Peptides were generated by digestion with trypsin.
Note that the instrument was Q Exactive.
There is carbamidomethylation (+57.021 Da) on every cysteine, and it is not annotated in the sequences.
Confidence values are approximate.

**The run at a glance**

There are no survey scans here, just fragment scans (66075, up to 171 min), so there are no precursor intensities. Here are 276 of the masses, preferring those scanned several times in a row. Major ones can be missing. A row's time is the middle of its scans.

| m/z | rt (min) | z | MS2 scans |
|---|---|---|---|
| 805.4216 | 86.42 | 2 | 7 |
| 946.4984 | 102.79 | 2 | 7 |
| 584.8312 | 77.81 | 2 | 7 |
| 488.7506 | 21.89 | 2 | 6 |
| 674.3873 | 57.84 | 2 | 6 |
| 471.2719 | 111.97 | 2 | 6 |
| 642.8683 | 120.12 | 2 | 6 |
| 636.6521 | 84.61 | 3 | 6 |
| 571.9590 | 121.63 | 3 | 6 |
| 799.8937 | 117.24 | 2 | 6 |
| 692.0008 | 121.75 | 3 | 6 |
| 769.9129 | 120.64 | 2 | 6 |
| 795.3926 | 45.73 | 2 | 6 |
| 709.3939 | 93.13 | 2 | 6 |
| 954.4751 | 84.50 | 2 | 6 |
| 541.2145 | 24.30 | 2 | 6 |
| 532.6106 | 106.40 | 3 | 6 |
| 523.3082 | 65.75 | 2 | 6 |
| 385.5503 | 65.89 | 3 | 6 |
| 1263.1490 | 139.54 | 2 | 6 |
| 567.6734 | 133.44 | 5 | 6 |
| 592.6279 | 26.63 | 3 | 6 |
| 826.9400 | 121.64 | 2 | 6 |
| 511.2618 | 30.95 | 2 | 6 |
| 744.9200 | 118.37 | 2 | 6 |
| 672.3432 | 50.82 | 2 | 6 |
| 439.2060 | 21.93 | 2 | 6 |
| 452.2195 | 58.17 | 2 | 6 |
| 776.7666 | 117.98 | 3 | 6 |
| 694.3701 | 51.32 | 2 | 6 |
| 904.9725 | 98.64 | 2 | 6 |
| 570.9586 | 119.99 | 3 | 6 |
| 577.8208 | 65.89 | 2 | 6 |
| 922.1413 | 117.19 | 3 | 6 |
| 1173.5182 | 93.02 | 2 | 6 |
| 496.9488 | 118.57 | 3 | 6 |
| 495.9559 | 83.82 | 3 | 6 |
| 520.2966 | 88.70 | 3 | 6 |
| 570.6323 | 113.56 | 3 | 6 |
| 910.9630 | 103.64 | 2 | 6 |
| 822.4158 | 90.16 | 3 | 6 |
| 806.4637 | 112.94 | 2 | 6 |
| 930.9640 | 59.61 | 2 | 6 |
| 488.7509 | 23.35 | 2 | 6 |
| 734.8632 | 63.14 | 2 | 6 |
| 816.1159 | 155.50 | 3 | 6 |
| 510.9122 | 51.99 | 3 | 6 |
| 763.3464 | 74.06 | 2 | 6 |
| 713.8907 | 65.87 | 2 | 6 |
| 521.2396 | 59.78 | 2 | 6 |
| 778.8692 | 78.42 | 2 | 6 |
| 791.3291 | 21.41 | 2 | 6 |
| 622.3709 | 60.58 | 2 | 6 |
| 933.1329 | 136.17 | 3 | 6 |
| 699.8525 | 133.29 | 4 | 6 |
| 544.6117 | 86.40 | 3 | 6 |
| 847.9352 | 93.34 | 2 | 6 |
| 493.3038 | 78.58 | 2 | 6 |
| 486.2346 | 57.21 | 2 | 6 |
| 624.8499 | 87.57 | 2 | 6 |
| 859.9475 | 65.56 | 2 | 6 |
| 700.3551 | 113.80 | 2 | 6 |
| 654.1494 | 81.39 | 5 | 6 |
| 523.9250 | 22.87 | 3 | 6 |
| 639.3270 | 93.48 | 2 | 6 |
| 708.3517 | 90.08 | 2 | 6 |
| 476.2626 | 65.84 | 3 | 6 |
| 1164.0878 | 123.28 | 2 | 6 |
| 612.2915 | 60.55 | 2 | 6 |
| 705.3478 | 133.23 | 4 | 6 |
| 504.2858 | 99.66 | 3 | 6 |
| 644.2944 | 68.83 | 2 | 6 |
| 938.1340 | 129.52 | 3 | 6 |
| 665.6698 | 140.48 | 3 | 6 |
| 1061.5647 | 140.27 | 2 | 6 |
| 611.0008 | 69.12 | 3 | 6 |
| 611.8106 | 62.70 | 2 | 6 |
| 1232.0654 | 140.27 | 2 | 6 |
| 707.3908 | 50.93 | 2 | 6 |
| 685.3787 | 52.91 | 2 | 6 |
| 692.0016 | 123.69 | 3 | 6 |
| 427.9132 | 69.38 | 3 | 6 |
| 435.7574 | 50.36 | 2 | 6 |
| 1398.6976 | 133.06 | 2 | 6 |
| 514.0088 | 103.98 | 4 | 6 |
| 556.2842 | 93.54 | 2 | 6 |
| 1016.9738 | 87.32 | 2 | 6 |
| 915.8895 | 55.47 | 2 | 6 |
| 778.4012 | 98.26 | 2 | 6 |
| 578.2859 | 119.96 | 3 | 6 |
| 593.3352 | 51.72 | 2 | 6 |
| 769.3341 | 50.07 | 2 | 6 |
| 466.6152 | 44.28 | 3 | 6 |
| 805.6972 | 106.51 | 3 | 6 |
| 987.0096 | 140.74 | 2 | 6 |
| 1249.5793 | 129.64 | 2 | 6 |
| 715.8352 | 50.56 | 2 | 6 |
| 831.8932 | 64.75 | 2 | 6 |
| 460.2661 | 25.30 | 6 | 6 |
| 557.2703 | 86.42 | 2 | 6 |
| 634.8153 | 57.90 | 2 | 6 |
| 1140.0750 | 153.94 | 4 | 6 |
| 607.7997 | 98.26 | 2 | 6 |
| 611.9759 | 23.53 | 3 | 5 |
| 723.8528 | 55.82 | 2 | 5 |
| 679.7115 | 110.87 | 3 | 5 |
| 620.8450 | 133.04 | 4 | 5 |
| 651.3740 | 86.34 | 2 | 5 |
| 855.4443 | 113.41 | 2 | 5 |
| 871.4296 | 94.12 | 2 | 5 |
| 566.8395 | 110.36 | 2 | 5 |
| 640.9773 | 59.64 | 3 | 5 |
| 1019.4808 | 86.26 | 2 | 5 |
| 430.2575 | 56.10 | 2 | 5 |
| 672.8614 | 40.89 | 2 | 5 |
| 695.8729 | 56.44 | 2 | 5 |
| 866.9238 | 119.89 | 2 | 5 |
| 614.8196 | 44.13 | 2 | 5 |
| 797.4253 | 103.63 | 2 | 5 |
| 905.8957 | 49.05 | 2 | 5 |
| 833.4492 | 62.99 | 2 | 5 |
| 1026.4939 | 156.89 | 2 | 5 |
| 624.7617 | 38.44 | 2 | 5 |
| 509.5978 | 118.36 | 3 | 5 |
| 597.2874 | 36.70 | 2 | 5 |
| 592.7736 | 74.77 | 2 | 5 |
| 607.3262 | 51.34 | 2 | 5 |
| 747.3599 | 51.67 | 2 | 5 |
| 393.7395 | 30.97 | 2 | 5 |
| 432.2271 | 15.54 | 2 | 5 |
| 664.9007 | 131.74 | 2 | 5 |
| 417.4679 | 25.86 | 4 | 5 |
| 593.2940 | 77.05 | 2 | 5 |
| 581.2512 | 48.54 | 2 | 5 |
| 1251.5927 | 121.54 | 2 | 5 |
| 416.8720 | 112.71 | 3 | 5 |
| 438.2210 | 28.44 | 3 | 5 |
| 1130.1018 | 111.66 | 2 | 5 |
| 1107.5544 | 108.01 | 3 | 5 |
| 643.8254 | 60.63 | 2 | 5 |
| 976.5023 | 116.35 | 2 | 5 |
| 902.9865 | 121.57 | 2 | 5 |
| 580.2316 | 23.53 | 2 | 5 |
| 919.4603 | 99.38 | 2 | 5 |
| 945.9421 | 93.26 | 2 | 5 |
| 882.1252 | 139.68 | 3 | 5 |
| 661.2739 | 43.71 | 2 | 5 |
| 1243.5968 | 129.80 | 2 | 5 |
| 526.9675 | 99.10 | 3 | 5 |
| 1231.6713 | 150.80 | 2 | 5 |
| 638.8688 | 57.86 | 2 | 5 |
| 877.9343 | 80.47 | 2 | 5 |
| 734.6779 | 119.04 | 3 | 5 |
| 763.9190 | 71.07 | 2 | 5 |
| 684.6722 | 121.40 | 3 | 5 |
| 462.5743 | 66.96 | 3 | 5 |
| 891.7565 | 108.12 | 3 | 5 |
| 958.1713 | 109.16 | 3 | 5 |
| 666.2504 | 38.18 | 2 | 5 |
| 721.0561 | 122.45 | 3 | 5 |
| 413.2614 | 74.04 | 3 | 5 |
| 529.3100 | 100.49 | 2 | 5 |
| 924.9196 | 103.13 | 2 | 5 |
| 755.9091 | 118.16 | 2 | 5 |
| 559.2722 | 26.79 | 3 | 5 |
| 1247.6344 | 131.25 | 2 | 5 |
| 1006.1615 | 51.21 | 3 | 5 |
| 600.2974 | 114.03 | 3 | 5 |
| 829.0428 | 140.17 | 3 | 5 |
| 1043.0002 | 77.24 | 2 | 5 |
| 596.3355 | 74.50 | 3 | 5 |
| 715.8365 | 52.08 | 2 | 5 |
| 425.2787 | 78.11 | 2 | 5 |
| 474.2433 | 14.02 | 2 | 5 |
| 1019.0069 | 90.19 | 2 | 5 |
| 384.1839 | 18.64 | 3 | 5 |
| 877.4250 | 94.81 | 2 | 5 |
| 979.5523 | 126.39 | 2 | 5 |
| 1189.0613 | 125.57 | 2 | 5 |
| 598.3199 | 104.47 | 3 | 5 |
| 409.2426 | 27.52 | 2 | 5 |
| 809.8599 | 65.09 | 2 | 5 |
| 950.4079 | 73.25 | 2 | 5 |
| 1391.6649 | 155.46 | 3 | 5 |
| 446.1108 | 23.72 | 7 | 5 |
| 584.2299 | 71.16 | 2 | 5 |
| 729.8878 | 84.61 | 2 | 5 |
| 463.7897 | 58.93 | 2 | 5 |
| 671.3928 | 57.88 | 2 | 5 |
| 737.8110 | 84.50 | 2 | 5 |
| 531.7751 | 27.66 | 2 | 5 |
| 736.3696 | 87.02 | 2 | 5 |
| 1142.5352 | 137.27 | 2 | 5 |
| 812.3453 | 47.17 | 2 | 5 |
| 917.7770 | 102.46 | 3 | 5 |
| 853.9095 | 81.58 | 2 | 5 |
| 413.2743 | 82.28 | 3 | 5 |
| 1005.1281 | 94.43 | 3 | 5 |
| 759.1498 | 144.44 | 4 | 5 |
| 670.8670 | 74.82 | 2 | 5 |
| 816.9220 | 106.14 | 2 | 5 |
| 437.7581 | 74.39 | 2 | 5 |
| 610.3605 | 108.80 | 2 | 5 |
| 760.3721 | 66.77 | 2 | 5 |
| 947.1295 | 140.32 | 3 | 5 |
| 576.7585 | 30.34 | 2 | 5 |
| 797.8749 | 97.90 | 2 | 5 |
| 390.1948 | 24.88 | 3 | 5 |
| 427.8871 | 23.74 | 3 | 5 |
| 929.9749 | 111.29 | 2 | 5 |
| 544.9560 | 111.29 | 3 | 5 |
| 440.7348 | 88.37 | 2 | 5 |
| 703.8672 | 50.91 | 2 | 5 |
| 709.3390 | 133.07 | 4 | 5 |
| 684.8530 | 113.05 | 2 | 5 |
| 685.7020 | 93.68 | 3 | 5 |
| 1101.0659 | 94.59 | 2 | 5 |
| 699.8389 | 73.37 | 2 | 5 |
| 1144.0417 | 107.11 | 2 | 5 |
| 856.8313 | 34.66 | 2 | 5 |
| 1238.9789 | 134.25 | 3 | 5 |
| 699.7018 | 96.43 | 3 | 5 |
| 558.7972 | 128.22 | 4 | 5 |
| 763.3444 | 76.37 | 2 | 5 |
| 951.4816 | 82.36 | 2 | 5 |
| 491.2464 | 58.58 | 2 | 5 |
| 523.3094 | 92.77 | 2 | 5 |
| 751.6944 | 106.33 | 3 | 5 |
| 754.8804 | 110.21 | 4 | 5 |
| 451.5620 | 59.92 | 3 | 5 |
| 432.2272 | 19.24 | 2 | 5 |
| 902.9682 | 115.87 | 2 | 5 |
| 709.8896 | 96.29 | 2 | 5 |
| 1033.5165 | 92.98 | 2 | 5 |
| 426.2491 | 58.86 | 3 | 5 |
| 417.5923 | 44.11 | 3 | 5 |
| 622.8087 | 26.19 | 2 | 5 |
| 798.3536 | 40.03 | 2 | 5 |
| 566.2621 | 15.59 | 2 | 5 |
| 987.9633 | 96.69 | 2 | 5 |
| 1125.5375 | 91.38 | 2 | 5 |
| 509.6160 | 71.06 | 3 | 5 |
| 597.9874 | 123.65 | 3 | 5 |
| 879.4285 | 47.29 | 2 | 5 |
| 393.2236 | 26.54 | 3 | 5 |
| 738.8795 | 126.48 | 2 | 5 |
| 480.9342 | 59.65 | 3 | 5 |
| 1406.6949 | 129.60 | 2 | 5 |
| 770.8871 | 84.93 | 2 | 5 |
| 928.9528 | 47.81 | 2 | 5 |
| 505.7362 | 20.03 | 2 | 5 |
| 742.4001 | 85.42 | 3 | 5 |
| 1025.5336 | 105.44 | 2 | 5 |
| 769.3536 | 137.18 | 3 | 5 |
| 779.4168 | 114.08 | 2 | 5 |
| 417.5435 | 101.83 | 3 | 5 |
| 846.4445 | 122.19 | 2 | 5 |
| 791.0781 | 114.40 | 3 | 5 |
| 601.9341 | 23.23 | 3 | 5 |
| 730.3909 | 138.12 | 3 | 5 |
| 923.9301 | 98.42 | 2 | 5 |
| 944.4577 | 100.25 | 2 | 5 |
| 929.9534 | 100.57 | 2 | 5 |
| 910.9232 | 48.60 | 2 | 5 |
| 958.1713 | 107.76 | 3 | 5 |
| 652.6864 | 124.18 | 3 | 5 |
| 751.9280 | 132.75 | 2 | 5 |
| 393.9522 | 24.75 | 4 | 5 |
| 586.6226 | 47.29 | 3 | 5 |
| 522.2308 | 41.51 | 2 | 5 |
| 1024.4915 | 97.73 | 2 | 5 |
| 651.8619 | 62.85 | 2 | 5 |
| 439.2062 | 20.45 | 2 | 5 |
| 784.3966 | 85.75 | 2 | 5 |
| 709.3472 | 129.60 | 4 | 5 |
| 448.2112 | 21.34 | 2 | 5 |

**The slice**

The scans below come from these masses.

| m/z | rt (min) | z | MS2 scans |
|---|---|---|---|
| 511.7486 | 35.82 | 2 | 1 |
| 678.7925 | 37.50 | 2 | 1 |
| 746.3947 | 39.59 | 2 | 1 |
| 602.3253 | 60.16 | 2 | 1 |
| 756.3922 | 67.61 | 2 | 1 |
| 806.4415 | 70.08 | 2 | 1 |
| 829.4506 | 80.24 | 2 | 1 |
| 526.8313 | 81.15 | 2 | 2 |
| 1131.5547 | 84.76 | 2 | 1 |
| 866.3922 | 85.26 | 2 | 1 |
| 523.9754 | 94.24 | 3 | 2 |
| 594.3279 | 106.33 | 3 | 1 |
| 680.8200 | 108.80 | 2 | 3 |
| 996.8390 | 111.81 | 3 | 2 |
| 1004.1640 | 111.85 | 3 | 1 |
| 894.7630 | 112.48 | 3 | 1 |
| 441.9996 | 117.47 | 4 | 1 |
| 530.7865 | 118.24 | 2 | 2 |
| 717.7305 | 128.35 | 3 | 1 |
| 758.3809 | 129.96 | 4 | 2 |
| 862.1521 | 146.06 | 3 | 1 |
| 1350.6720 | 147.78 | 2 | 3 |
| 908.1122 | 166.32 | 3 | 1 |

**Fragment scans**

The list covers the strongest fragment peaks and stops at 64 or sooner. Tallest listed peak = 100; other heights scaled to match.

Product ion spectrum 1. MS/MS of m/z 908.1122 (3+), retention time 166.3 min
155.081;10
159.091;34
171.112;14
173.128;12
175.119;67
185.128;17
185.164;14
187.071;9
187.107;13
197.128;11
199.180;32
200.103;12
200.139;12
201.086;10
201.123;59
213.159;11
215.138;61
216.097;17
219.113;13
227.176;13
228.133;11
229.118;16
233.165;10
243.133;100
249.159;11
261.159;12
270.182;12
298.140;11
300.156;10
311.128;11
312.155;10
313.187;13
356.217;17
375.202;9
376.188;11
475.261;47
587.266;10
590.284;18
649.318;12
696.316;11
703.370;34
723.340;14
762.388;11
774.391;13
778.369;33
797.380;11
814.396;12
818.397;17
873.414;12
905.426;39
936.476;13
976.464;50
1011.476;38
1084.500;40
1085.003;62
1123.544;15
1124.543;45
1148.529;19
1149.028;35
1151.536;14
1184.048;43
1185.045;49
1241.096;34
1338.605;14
Annotated peaks: y1 (175.119), y4 (475.261), y5 (590.284), y6 (703.370), y7 (818.397), y8 (905.426), y9 (976.464), y10 (1123.544), y12 (1338.605), y19++ (1084.500), y20++ (1148.529), y21++ (1184.048), b2 (243.133), b3 (356.217), a2 (215.138), int(LAQ) (313.187), y19++ isotope (1085.003), y20++ isotope (1149.028)
Candidates: {"LELAQFAELEAFSQFASDLDQATR and a sodium ion in place of a proton (+21.982 Da), position not fixed by the fragments": 0.90}

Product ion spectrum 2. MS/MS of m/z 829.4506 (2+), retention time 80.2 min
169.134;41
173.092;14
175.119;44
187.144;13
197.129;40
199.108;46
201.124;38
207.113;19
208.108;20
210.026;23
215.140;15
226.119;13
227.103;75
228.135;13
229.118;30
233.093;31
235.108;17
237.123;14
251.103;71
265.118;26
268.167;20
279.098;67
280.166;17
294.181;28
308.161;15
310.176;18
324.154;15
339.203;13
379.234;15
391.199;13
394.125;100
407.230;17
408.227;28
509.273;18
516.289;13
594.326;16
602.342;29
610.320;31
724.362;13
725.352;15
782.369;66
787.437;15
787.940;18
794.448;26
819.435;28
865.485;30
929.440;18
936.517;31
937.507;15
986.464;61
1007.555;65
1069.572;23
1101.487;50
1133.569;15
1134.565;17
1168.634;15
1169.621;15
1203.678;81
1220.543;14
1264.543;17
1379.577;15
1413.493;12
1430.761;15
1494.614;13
Annotated peaks: y2 (310.176), y5 (594.326), y7 (794.448), y8 (865.485), y9 (936.517), y10 (1007.555), y12 (1203.678), y12++ (602.342), b2 (229.118), b3-H2O (308.161), a2 (201.124), int(PVA) (268.167), int(PEP) (324.154), int(PVAA) (339.203), int(QVY) (391.199)
Candidates: {"VEPEPVAAASIGQVYK": 0.99}

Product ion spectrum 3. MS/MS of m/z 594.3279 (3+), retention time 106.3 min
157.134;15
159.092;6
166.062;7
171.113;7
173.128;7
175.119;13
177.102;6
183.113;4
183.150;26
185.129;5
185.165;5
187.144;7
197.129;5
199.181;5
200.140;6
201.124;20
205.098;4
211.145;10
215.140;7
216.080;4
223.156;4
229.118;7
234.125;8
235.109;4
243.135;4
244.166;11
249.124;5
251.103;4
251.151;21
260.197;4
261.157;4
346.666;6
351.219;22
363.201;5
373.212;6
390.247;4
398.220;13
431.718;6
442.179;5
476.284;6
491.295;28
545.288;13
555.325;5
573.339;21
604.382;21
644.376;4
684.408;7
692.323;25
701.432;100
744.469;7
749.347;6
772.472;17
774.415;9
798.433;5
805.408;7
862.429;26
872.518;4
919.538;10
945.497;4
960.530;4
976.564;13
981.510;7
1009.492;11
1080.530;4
Annotated peaks: y1 (175.119), y3 (390.247), y4 (491.295), y5 (604.382), y6 (701.432), y6++ (351.219), y7 (772.472), y8 (919.538), y9 (976.564), b2 (251.151), b3 (398.220), b4 (545.288), b5 (692.323), b5++ (346.666), b6 (805.408), b7 (862.429), b7++ (431.718), b8 (1009.492), b9 (1080.530), y6-NH3 (684.408), b7-CH4SO (798.433), b8-CH4SO (945.497), a2 (223.156), a8 (981.510), int(IG) (171.113), int(GF-CO) (177.102), int(PL-CO) (183.150), int(LT-CO) (187.144), int(LT-H2O) (197.129), int(GF) (205.098), int(PL) (211.145), int(LT) (215.140), int(FFM[Oxidation]) (442.179)
Candidates: {"LHFFM[Oxidation]IGFAPLTSKR": 0.99}

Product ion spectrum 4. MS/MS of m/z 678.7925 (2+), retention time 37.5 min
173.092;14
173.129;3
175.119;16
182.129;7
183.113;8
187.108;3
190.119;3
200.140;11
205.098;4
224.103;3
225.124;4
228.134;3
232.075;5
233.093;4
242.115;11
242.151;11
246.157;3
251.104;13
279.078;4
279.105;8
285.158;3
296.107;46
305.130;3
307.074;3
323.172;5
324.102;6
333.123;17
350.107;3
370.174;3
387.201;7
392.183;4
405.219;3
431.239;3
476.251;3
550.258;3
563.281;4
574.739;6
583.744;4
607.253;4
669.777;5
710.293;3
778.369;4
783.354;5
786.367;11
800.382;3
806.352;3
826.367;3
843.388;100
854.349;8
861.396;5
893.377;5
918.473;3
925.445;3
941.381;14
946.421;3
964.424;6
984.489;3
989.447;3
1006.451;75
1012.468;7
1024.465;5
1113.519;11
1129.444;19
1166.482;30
Annotated peaks: y1 (175.119), y3 (387.201), y4 (550.258), y5 (710.293), y7 (854.349), y8 (941.381), y10 (1129.444), b2 (228.134), b3 (285.158), y3-NH3 (370.174), a2 (200.140), parent-H2O++ (669.777)
Candidates: {"QVGMSGSCYPDR": 0.99}

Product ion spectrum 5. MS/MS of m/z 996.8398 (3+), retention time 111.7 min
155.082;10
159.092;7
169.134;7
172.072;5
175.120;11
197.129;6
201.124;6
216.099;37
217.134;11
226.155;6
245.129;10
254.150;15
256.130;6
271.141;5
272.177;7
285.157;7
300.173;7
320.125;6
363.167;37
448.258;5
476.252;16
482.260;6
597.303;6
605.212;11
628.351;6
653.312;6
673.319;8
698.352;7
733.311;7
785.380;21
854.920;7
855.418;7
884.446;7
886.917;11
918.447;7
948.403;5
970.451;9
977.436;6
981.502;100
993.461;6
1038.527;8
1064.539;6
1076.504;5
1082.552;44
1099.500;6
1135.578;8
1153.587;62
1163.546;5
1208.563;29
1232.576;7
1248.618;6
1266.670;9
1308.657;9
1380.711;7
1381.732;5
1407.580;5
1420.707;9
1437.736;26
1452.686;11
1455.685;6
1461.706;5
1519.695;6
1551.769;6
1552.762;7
Annotated peaks: y1 (175.120), y5 (597.303), y6 (698.352), y7 (785.380), y8 (884.446), y9 (981.502), y10 (1082.552), y11 (1153.587), y12 (1266.670), y13 (1380.711), y14 (1437.736), b2 (216.099), b3 (363.167), b4 (476.252), b10 (1208.563), b11++ (653.312), b12 (1452.686), b16++ (918.447), y10-H2O (1064.539), y11-H2O (1135.578), y14-NH3 (1420.707), y23-NH3++ (1248.618), b9-NH3 (1076.504), a4 (448.258), int(PV-CO) (169.134), int(GN) (172.072), int(PV) (197.129), int(PF-CO) (217.134), int(KP) (226.155), int(PF) (245.129), int(VGN) (271.141), int(GNL) (285.157), int(PFVGNL) (628.351)
Candidates: {"SQFIKPYNDDPFVGNLATPVSTSSFTR": 0.99}

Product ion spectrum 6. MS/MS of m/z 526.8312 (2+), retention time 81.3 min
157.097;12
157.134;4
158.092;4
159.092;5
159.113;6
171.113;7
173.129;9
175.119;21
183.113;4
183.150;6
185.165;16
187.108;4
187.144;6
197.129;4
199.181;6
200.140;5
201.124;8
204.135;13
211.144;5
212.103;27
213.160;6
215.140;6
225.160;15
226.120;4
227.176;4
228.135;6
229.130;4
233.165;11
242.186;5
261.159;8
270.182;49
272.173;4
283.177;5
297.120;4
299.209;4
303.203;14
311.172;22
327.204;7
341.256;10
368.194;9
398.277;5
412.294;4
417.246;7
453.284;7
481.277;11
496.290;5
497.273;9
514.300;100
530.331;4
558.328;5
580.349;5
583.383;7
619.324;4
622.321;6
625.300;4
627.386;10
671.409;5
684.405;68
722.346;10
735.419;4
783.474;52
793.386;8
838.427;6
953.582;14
Annotated peaks: y2 (204.135), y3 (303.203), y4 (417.246), y5 (514.300), y6 (627.386), y7 (684.405), y8 (783.474), y10 (953.582), b2 (157.097), b3 (270.182), y2-NH3 (187.108), y5-NH3 (497.273), a3 (242.186), int(GI) (171.113), int(LP-CO) (183.150), int(IV-CO) (185.165), int(LP) (211.144), int(PN) (212.103), int(IV) (213.160), int(PNV) (311.172), int(GIVG) (327.204), int(PNVG) (368.194)
Candidates: {"VGIVGLPNVGK": 0.99}

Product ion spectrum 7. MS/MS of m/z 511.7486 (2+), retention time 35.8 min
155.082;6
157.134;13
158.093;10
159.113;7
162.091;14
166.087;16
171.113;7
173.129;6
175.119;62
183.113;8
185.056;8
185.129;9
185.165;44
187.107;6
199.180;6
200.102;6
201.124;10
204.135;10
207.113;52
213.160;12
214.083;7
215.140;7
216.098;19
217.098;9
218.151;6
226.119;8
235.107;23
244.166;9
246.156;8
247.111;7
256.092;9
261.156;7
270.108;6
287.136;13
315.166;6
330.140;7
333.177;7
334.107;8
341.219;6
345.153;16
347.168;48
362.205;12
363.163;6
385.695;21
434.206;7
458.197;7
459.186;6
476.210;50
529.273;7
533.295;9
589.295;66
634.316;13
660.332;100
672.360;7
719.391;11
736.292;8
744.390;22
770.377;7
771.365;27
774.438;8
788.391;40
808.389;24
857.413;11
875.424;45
Annotated peaks: y1 (175.119), y3 (347.168), y4 (476.210), y5 (589.295), y6 (660.332), y7 (788.391), y8 (875.424), b2 (235.107), b3 (363.163), b4 (434.206), y1-NH3 (158.093), y3-NH3 (330.140), y4-H2O (458.197), y4-NH3 (459.186), y7-H2O (770.377), y7-NH3 (771.365), y7-H2O++ (385.695), y8-H2O (857.413), b2-H2O (217.098), b3-H2O (345.153), b5-H2O (529.273), a2 (207.113), int(AL-CO) (157.134), int(AL) (185.129), int(QA) (200.102), int(SQ) (216.098), int(SQA) (287.136)
Candidates: {"FSQALEGDR": 0.99}

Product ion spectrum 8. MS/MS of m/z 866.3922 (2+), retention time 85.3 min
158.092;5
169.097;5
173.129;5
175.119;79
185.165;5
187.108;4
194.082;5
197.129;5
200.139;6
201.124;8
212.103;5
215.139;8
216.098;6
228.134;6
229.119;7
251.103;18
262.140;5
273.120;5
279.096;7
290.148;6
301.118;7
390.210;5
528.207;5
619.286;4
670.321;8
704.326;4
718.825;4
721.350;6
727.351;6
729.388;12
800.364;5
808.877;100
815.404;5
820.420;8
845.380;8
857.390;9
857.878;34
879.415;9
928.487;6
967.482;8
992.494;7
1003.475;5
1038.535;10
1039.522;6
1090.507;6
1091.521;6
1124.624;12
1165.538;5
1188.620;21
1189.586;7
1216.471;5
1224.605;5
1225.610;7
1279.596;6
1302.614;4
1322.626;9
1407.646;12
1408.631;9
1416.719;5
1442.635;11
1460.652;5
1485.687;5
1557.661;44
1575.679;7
Annotated peaks: no ion series assigned
Candidates: no peptide assigned

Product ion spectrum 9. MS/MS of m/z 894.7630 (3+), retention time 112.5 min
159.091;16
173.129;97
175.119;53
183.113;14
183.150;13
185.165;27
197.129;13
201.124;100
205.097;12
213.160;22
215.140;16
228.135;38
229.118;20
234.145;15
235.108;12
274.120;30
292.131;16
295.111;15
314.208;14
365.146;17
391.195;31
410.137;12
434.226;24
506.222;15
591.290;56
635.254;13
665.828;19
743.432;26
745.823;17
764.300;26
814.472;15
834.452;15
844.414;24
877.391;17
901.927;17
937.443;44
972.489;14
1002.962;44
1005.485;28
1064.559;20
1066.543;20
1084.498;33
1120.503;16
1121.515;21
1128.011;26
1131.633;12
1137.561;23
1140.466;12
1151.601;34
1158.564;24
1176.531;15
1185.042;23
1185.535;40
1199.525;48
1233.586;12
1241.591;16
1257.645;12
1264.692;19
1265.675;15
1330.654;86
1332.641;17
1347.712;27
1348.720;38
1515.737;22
Annotated peaks: y1 (175.119), y3 (391.195), y4 (506.222), y6 (764.300), y7 (877.391), y8 (1005.485), y9 (1120.503), y10 (1233.586), y11 (1330.654), y11++ (665.828), y13 (1515.737), y15++ (844.414), y16++ (901.927), y17++ (937.443), y18++ (1002.962), y19++ (1084.498), y20++ (1128.011), y21++ (1185.042), y22++ (1241.591), b2 (201.124), b3 (314.208), y21-NH3++ (1176.531), b2-H2O (183.113), a2 (173.129), int(LN) (228.135), int(LD) (229.118), int(YM) (295.111), int(NSY) (365.146), y9 isotope (1121.515), y21++ isotope (1185.535)
Candidates: {"SLLNSYMADATGQPLDKIEEDTDR": 0.99}

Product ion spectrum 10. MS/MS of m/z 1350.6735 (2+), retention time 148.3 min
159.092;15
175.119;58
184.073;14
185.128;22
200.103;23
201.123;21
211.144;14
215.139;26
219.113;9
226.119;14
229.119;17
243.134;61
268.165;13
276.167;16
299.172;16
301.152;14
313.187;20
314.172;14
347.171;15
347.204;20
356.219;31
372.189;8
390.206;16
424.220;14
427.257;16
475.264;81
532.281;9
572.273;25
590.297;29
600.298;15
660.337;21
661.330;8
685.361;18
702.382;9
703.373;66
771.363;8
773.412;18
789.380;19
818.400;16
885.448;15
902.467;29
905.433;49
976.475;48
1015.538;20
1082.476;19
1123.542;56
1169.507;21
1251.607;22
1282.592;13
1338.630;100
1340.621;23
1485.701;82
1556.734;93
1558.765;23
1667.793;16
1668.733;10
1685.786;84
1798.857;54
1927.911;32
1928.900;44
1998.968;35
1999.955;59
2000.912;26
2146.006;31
Against scan 1, the neutral mass is about 21.98 Da lighter. Shared peaks include that scan's y4, y5, y6, y7, y8, y9, y10 and y12.
Annotated peaks: y1 (175.119), y2 (276.167), y3 (347.204), y4 (475.264), y5 (590.297), y6 (703.373), y7 (818.400), y8 (905.433), y9 (976.475), y10 (1123.542), y11 (1251.607), y12 (1338.630), y13 (1485.701), y14 (1556.734), y15 (1685.786), y16 (1798.857), y17 (1927.911), y18 (1998.968), y19 (2146.006), b2 (243.134), b3 (356.219), b4 (427.257), b6 (702.382), b7 (773.412), b8 (902.467), b9 (1015.538), y5-H2O (572.273), y15-H2O (1667.793), y15-NH3 (1668.733), b6-NH3 (685.361), b8-NH3 (885.448), a2 (215.139), int(LA) (185.128), int(AQ) (200.103), int(DL-CO) (201.123), int(FA) (219.113), int(DL) (229.119), int(QAT) (301.152), int(LAQ) (313.187), int(ELA) (314.172), int(AQF) (347.171), y17 isotope (1928.900), y18 isotope (1999.955)
Candidates: {"LELAQFAELEAFSQFASDLDQATR": 0.99}

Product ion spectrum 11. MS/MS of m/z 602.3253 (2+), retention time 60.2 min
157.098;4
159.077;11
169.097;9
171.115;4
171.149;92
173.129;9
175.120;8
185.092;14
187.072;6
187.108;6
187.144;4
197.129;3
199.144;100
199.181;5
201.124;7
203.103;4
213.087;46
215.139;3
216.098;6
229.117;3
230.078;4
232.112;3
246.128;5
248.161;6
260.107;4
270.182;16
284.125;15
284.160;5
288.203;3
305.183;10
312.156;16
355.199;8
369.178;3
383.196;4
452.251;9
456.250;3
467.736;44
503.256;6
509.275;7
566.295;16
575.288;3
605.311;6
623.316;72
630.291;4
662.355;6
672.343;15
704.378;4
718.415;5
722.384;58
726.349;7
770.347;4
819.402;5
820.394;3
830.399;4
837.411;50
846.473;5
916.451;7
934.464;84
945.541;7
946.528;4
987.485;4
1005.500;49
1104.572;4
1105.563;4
Annotated peaks: y2 (248.161), y3 (305.183), y4 (452.251), y5 (509.275), y6 (566.295), y7 (623.316), y8 (722.384), y9 (837.411), y10 (934.464), y10++ (467.736), y11 (1005.500), y11++ (503.256), y12 (1104.572), b2 (199.144), b3 (270.182), y7-H2O (605.311), y8-H2O (704.378), y9-H2O (819.402), y10-H2O (916.451), y11-H2O (987.485), a2 (171.149), int(VG) (157.098), int(GT) (159.077), int(AP) (169.097), int(VA) (171.115), int(PD-CO) (185.092), int(PD) (213.087), int(APD) (284.125), int(PDV) (312.156), int(PDVG) (369.178), int(VAPD) (383.196)
Candidates: {"VVAPDVGGGFGTK": 0.99}

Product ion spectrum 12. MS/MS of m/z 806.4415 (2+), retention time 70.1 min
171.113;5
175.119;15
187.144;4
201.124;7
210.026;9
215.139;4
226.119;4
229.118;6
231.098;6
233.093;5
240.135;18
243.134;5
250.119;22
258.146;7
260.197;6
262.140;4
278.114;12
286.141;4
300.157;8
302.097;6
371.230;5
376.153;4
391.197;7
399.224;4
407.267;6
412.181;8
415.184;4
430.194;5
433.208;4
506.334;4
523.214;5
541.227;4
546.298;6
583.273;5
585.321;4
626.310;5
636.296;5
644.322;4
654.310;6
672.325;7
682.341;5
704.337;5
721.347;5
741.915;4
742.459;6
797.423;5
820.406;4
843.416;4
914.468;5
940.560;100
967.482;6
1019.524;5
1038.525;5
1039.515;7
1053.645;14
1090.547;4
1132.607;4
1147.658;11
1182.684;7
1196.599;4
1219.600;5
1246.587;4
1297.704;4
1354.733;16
Annotated peaks: y1 (175.119), y7 (742.459), y9 (940.560), y10 (1053.645), y11 (1182.684), y12 (1297.704), y13 (1354.733), y14++ (741.915), b2 (258.146), b4 (430.194), b6 (672.325), b2-H2O (240.135), b4-H2O (412.181), b5-H2O (541.227), b6-H2O (654.310), a6 (644.322), int(EL-CO) (215.139), int(EL) (243.134), int(GDE) (302.097), int(GDEL) (415.184)
Candidates: {"EKGDELPTGANIVIR": 0.99}

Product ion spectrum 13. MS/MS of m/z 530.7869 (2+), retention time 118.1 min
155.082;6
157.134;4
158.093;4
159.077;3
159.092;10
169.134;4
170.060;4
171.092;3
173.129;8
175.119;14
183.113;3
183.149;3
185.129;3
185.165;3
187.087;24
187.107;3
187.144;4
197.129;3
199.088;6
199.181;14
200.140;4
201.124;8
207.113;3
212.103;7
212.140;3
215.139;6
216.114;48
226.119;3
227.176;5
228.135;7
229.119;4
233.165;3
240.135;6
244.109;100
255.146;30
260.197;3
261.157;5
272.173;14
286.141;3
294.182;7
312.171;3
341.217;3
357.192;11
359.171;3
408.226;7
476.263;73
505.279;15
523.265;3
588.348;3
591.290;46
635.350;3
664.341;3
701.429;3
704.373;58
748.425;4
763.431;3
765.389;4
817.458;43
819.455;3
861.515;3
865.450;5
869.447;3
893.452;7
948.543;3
Annotated peaks: y1 (175.119), y2 (272.173), y4 (476.263), y5 (591.290), y6 (704.373), y7 (817.458), b2 (244.109), b3 (357.192), y1-NH3 (158.093), y2-NH3 (255.146), a2 (216.114), int(LL-CO) (199.181), int(LD-CO) (201.124), int(LL) (227.176), int(LD) (229.119), int(LDG) (286.141), Imm-W (159.092)
Candidates: {"GWLLDGFPR": 0.50, "GWILDGFPR": 0.50}
I/L variants: identical fragment masses.

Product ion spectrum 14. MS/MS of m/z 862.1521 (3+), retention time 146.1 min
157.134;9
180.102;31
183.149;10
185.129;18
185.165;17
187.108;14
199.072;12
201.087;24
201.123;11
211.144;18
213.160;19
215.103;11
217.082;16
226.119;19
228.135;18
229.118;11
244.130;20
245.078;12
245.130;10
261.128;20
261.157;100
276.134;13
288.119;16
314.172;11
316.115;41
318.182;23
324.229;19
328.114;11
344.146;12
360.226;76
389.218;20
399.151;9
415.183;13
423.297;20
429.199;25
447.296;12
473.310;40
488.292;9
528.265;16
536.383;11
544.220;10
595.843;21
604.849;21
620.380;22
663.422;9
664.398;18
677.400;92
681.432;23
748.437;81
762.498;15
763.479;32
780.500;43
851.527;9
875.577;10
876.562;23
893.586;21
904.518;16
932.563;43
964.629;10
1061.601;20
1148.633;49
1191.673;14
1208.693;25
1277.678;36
Annotated peaks: no ion series assigned
Candidates: unidentified

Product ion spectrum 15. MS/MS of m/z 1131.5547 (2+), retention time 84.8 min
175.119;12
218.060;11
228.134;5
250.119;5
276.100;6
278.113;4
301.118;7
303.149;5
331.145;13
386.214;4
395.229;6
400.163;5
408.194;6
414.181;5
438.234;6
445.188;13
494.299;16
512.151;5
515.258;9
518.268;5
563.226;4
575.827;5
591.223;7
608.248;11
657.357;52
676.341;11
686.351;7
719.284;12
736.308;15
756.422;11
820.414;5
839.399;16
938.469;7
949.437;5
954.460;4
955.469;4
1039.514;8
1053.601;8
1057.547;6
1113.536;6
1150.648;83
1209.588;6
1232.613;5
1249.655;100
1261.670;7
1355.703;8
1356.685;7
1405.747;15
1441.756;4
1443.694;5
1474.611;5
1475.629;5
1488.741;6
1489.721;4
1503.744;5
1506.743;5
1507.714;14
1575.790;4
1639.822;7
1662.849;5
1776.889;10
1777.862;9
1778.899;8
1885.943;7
Annotated peaks: y1 (175.119), y5 (518.268), y7 (676.341), y8 (839.399), y9 (938.469), y10 (1039.514), y12 (1249.655), y14 (1405.747), y16 (1639.822), y16++ (820.414), b3 (408.194), y3-H2O (386.214), y12-NH3 (1232.613)
Candidates: {"FLM[Oxidation]QSAM[Dioxidation]GVPLTVYGTGGQTR": 0.90}

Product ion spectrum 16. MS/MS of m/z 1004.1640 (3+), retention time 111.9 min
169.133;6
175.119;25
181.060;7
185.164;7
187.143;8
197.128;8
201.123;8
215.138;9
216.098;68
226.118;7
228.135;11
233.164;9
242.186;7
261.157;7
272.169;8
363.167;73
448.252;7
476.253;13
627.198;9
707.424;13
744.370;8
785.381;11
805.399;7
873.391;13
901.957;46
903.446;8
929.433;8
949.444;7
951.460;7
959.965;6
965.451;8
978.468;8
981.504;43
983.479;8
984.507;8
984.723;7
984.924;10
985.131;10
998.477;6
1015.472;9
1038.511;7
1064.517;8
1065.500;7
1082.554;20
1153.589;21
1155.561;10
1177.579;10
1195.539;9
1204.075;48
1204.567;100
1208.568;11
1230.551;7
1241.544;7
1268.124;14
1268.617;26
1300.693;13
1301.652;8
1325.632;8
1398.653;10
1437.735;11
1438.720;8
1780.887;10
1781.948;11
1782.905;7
Annotated peaks: y1 (175.119), y7 (785.381), y9 (981.504), y10 (1082.554), y11 (1153.589), y14 (1437.735), y22++ (1204.075), y23++ (1268.124), b2 (216.098), b3 (363.167), b4 (476.253), b10 (1230.551), b16++ (929.433), y22-NH3++ (1195.539), parent-NH3+++ (998.477), int(PV-CO) (169.133), int(PV) (197.128), int(NL) (228.135), int(IK) (242.186), y22++ isotope (1204.567), y23++ isotope (1268.617)
Candidates: {"SQFIKPYNDDPFVGNLATPVSTSSFTR and a sodium ion in place of a proton (+21.982 Da), position not fixed by the fragments": 0.40}

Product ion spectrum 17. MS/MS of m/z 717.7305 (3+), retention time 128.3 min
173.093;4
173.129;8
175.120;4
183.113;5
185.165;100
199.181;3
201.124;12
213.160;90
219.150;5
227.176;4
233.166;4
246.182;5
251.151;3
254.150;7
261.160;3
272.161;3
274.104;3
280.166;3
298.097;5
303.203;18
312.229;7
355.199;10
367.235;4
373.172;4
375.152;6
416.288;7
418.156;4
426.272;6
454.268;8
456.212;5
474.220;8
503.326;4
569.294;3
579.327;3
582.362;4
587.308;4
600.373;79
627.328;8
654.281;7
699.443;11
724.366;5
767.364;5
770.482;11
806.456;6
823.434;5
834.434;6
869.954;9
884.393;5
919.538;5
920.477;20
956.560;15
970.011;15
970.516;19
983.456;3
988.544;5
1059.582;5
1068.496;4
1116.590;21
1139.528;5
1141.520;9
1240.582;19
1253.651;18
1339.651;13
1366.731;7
Annotated peaks: y2 (246.182), y3 (303.203), y4 (416.288), y6 (600.373), y7 (699.443), y8 (770.482), y9 (956.560), y10 (1116.590), y11 (1253.651), y11++ (627.328), y12 (1366.731), y15++ (834.434), y16++ (869.954), y17++ (920.477), y18++ (970.011), b2 (213.160), b3 (312.229), y6-H2O (582.362), a2 (185.165), int(TA) (173.093), int(VT-CO) (173.129), int(VT-H2O) (183.113), int(VT) (201.124), int(LH) (251.151), int(VTA-H2O) (254.150), int(VTA) (272.161), int(ASD) (274.104), int(HC) (298.097), int(AVPS) (355.199), int(ASDV) (373.172), int(TASD) (375.152), int(CWA) (418.156), int(PSLGV) (454.268), y18++ isotope (970.516)
Candidates: {"VLVTASDVLHCWAVPSLGVK": 0.99}

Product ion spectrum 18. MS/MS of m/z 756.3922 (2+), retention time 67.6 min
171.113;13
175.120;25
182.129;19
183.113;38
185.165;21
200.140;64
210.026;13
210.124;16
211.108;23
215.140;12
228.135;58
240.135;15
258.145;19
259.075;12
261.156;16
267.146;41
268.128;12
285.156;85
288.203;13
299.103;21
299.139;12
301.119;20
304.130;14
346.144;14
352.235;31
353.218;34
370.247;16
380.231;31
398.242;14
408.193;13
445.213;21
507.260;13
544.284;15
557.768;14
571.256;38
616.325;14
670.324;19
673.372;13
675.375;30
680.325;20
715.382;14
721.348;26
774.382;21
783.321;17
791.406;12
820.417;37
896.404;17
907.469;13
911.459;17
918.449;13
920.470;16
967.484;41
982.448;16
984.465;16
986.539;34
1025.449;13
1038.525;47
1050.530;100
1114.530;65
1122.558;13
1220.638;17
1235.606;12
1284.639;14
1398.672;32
Annotated peaks: y2 (261.156), y4 (571.256), y5 (670.324), y9 (1114.530), y9++ (557.768), y11 (1284.639), b2 (228.135), b3 (285.156), b4 (398.242), y9-CH4SO (1050.530), y11-CH4SO (1220.638), b2-H2O (210.124), b2-NH3 (211.108), b3-H2O (267.146), b3-NH3 (268.128), b4-H2O (380.231), a2 (200.140), a4 (370.247), int(PTM[Oxidation]) (346.144), int(PTM[Oxidation]V) (445.213), int(PTM[Oxidation]VV) (544.284)
Candidates: {"QVGIPTM[Oxidation]VVFM[Dioxidation]NK": 0.85}

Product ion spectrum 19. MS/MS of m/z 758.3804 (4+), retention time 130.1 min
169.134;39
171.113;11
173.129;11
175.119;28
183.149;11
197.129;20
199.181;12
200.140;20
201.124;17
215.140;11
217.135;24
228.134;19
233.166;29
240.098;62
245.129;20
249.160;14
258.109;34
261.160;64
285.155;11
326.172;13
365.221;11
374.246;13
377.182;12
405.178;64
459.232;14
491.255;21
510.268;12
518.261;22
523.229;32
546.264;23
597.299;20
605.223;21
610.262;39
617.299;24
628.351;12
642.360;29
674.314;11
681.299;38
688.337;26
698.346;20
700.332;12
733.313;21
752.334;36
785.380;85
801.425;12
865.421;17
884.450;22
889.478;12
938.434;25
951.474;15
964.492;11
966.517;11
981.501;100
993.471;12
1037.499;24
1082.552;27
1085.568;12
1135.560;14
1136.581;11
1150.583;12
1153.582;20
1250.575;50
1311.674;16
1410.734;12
Relative to scan 5, the neutral mass is about 41.99 Da heavier. Shared peaks include that scan's y1, y5, y6, y7, y8, y9, y10 and y11. Shifted by that mass, divided by the ion's charge: that scan's b10 to 1250.575, b11++ to 674.314.
Annotated peaks: y1 (175.119), y4 (510.268), y5 (597.299), y6 (698.346), y7 (785.380), y8 (884.450), y9 (981.501), y9++ (491.255), y10 (1082.552), y11 (1153.582), b2 (258.109), b3 (405.178), b4 (518.261), b10 (1250.575), b11++ (674.314), b2-H2O (240.098), b5-H2O (628.351), a3 (377.182), int(PV-CO) (169.134), int(PV) (197.129), int(NL-CO) (200.140), int(PF-CO) (217.135), int(NL) (228.134), int(FI-CO) (233.166), int(PF) (245.129), int(FI) (261.160), int(GNL) (285.155), int(PYNDD) (605.223)
Candidates: {"[Acetyl]-SQFIKPYNDDPFVGNLATPVSTSSFTR": 0.99}

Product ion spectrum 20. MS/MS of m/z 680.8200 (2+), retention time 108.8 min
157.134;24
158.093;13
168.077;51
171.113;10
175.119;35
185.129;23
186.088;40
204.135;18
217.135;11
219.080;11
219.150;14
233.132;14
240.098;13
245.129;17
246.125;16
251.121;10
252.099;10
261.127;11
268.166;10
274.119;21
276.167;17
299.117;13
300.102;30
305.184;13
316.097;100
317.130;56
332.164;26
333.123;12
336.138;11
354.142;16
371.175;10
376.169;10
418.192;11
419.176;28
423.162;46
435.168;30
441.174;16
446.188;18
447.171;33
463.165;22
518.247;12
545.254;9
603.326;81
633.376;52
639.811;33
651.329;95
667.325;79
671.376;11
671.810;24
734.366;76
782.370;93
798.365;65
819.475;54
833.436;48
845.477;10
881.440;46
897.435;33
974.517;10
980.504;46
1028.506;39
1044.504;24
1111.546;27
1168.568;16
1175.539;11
Annotated peaks: y1 (175.119), y2 (276.167), y5 (667.325), y6 (798.365), y7 (897.435), y8 (1044.504), y9 (1175.539), b2 (186.088), b3 (317.130), y5-CH4SO (603.326), y6-CH4SO (734.366), y7-CH4SO (833.436), y8-CH4SO (980.504), y9-CH4SO (1111.546), y10-CH4SO (1168.568), b2-H2O (168.077), b3-H2O (299.117), b3-NH3 (300.102), b4-H2O (446.188), b4-NH3 (447.171), b5-H2O (545.254), a2 (158.093), parent-H2O++ (671.810), int(GMF) (336.138), int(MPF) (376.169)
Candidates: {"QGMFVMPFM[Oxidation]TR": 0.50, "QGMFVM[Oxidation]PFMTR": 0.45}
Same sequence; the site is what is uncertain.

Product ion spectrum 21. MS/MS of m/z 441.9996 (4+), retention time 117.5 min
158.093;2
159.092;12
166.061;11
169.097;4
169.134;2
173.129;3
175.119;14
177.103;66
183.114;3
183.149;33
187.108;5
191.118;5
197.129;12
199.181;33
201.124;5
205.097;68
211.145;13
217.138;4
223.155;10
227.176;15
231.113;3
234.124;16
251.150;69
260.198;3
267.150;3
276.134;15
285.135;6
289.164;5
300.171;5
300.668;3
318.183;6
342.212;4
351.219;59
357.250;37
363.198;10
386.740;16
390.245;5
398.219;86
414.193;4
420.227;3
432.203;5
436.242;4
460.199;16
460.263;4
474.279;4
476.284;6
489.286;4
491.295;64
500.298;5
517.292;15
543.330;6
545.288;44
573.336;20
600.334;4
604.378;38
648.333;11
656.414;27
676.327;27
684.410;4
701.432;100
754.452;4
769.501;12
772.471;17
Compared with scan 3, this peptide measures about 15.99 Da lighter. The peaks in common include that scan's b4, y1, y3, y4, y5, y6, y6++ and y7. Moved by the same mass: scan 3's b5 to 676.327.
Annotated peaks: y1 (175.119), y3 (390.245), y4 (491.295), y5 (604.378), y6 (701.432), y6++ (351.219), y7 (772.471), y7++ (386.740), b2 (251.150), b3 (398.219), b4 (545.288), b5 (676.327), y1-NH3 (158.093), y6-NH3 (684.410), y6-H2O++ (342.212), y7-H2O (754.452), a2 (223.155), a4 (517.292), a5 (648.333), int(AP) (169.097), int(GF-CO) (177.103), int(PL-CO) (183.149), int(GF) (205.097), int(PL) (211.145), int(GFA) (276.134), int(HF) (285.135), int(IGF) (318.183), int(HFF) (432.203)
Candidates: {"LHFFMIGFAPLTSKR": 0.99}

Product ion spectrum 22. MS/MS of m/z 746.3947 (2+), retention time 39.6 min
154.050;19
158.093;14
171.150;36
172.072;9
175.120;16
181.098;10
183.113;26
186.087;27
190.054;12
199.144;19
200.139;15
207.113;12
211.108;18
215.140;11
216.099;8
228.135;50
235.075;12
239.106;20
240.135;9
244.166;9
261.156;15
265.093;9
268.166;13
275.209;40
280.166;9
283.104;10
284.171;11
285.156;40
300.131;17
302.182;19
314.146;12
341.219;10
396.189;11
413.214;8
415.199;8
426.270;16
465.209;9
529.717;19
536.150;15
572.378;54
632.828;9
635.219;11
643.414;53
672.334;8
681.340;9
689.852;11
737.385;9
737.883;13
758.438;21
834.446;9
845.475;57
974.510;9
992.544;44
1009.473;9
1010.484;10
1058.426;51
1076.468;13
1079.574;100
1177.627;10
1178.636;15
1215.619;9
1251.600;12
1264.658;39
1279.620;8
Annotated peaks: y2 (275.209), y5 (572.378), y6 (643.414), y7 (758.438), y8 (845.475), y9 (992.544), y10 (1079.574), y12 (1264.658), y12++ (632.828), y13++ (689.852), b2 (228.135), b3 (285.156), b4 (413.214), y13-NH3++ (681.340), b2-NH3 (211.108), b4-NH3 (396.189), a2 (200.139), parent-H2O++ (737.385), parent-NH3++ (737.883), int(GQ-CO) (158.093), int(NG) (172.072), int(GQ) (186.087), int(QS) (216.099), int(NGQ) (300.131), int(PTVK) (426.270)
Candidates: {"LNGQSFSDAPTVKK": 0.99}

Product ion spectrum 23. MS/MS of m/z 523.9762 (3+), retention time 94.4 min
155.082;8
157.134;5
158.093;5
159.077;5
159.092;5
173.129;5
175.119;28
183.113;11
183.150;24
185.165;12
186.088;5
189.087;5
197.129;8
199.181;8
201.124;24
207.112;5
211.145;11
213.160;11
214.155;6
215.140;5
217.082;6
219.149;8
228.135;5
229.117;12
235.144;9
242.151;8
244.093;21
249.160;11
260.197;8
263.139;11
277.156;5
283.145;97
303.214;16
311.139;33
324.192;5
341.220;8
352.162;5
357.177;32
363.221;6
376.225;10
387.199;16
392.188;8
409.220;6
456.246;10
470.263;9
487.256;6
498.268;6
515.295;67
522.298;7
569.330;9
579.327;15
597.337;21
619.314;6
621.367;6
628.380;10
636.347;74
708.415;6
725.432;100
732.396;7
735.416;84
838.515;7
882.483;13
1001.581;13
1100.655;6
Annotated peaks: y2 (303.214), y4 (515.295), y5 (628.380), y6 (725.432), y6++ (363.221), y7 (838.515), y8 (1001.581), y9 (1100.655), b2 (229.117), b3 (357.177), b4 (470.263), b5 (569.330), b6 (732.396), y4-NH3 (498.268), a2 (201.124), int(QLV) (341.220), int(LVY) (376.225), int(DQLV) (456.246), int(PLPDR) (579.327)
Candidates: {"LDQLVYIPLPDRK": 0.99}

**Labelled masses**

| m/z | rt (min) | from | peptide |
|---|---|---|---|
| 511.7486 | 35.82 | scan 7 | FSQALEGDR |
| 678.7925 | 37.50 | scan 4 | QVGMSGSCYPDR |
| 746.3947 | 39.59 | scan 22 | LNGQSFSDAPTVKK |
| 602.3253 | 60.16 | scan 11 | VVAPDVGGGFGTK |
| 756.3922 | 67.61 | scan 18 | QVGIPTM[Oxidation]VVFM[Dioxidation]NK |
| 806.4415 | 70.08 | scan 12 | EKGDELPTGANIVIR |
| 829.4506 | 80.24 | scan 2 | VEPEPVAAASIGQVYK |
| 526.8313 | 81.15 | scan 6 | VGIVGLPNVGK |
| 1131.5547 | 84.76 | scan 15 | FLM[Oxidation]QSAM[Dioxidation]GVPLTVYGTGGQTR |
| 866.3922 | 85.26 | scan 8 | unassigned |
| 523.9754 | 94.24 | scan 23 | LDQLVYIPLPDRK |
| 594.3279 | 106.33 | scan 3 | LHFFM[Oxidation]IGFAPLTSKR |
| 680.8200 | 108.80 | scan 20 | QGMFVMPFM[Oxidation]TR (site uncertain) |
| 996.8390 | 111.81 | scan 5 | SQFIKPYNDDPFVGNLATPVSTSSFTR |
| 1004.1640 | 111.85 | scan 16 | SQFIKPYNDDPFVGNLATPVSTSSFTR with a sodium ion in place of a proton (+21.982 Da); the site is not settled (only a guess) |
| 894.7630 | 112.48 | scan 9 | SLLNSYMADATGQPLDKIEEDTDR |
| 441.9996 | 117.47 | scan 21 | LHFFMIGFAPLTSKR |
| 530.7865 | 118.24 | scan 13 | GWLLDGFPR (I or L uncertain) |
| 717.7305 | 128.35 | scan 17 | VLVTASDVLHCWAVPSLGVK |
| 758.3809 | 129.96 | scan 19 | [Acetyl]-SQFIKPYNDDPFVGNLATPVSTSSFTR |
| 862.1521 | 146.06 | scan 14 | unassigned |
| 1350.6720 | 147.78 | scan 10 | LELAQFAELEAFSQFASDLDQATR |
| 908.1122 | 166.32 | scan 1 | LELAQFAELEAFSQFASDLDQATR + a sodium ion in place of a proton (+21.982 Da) (site open) |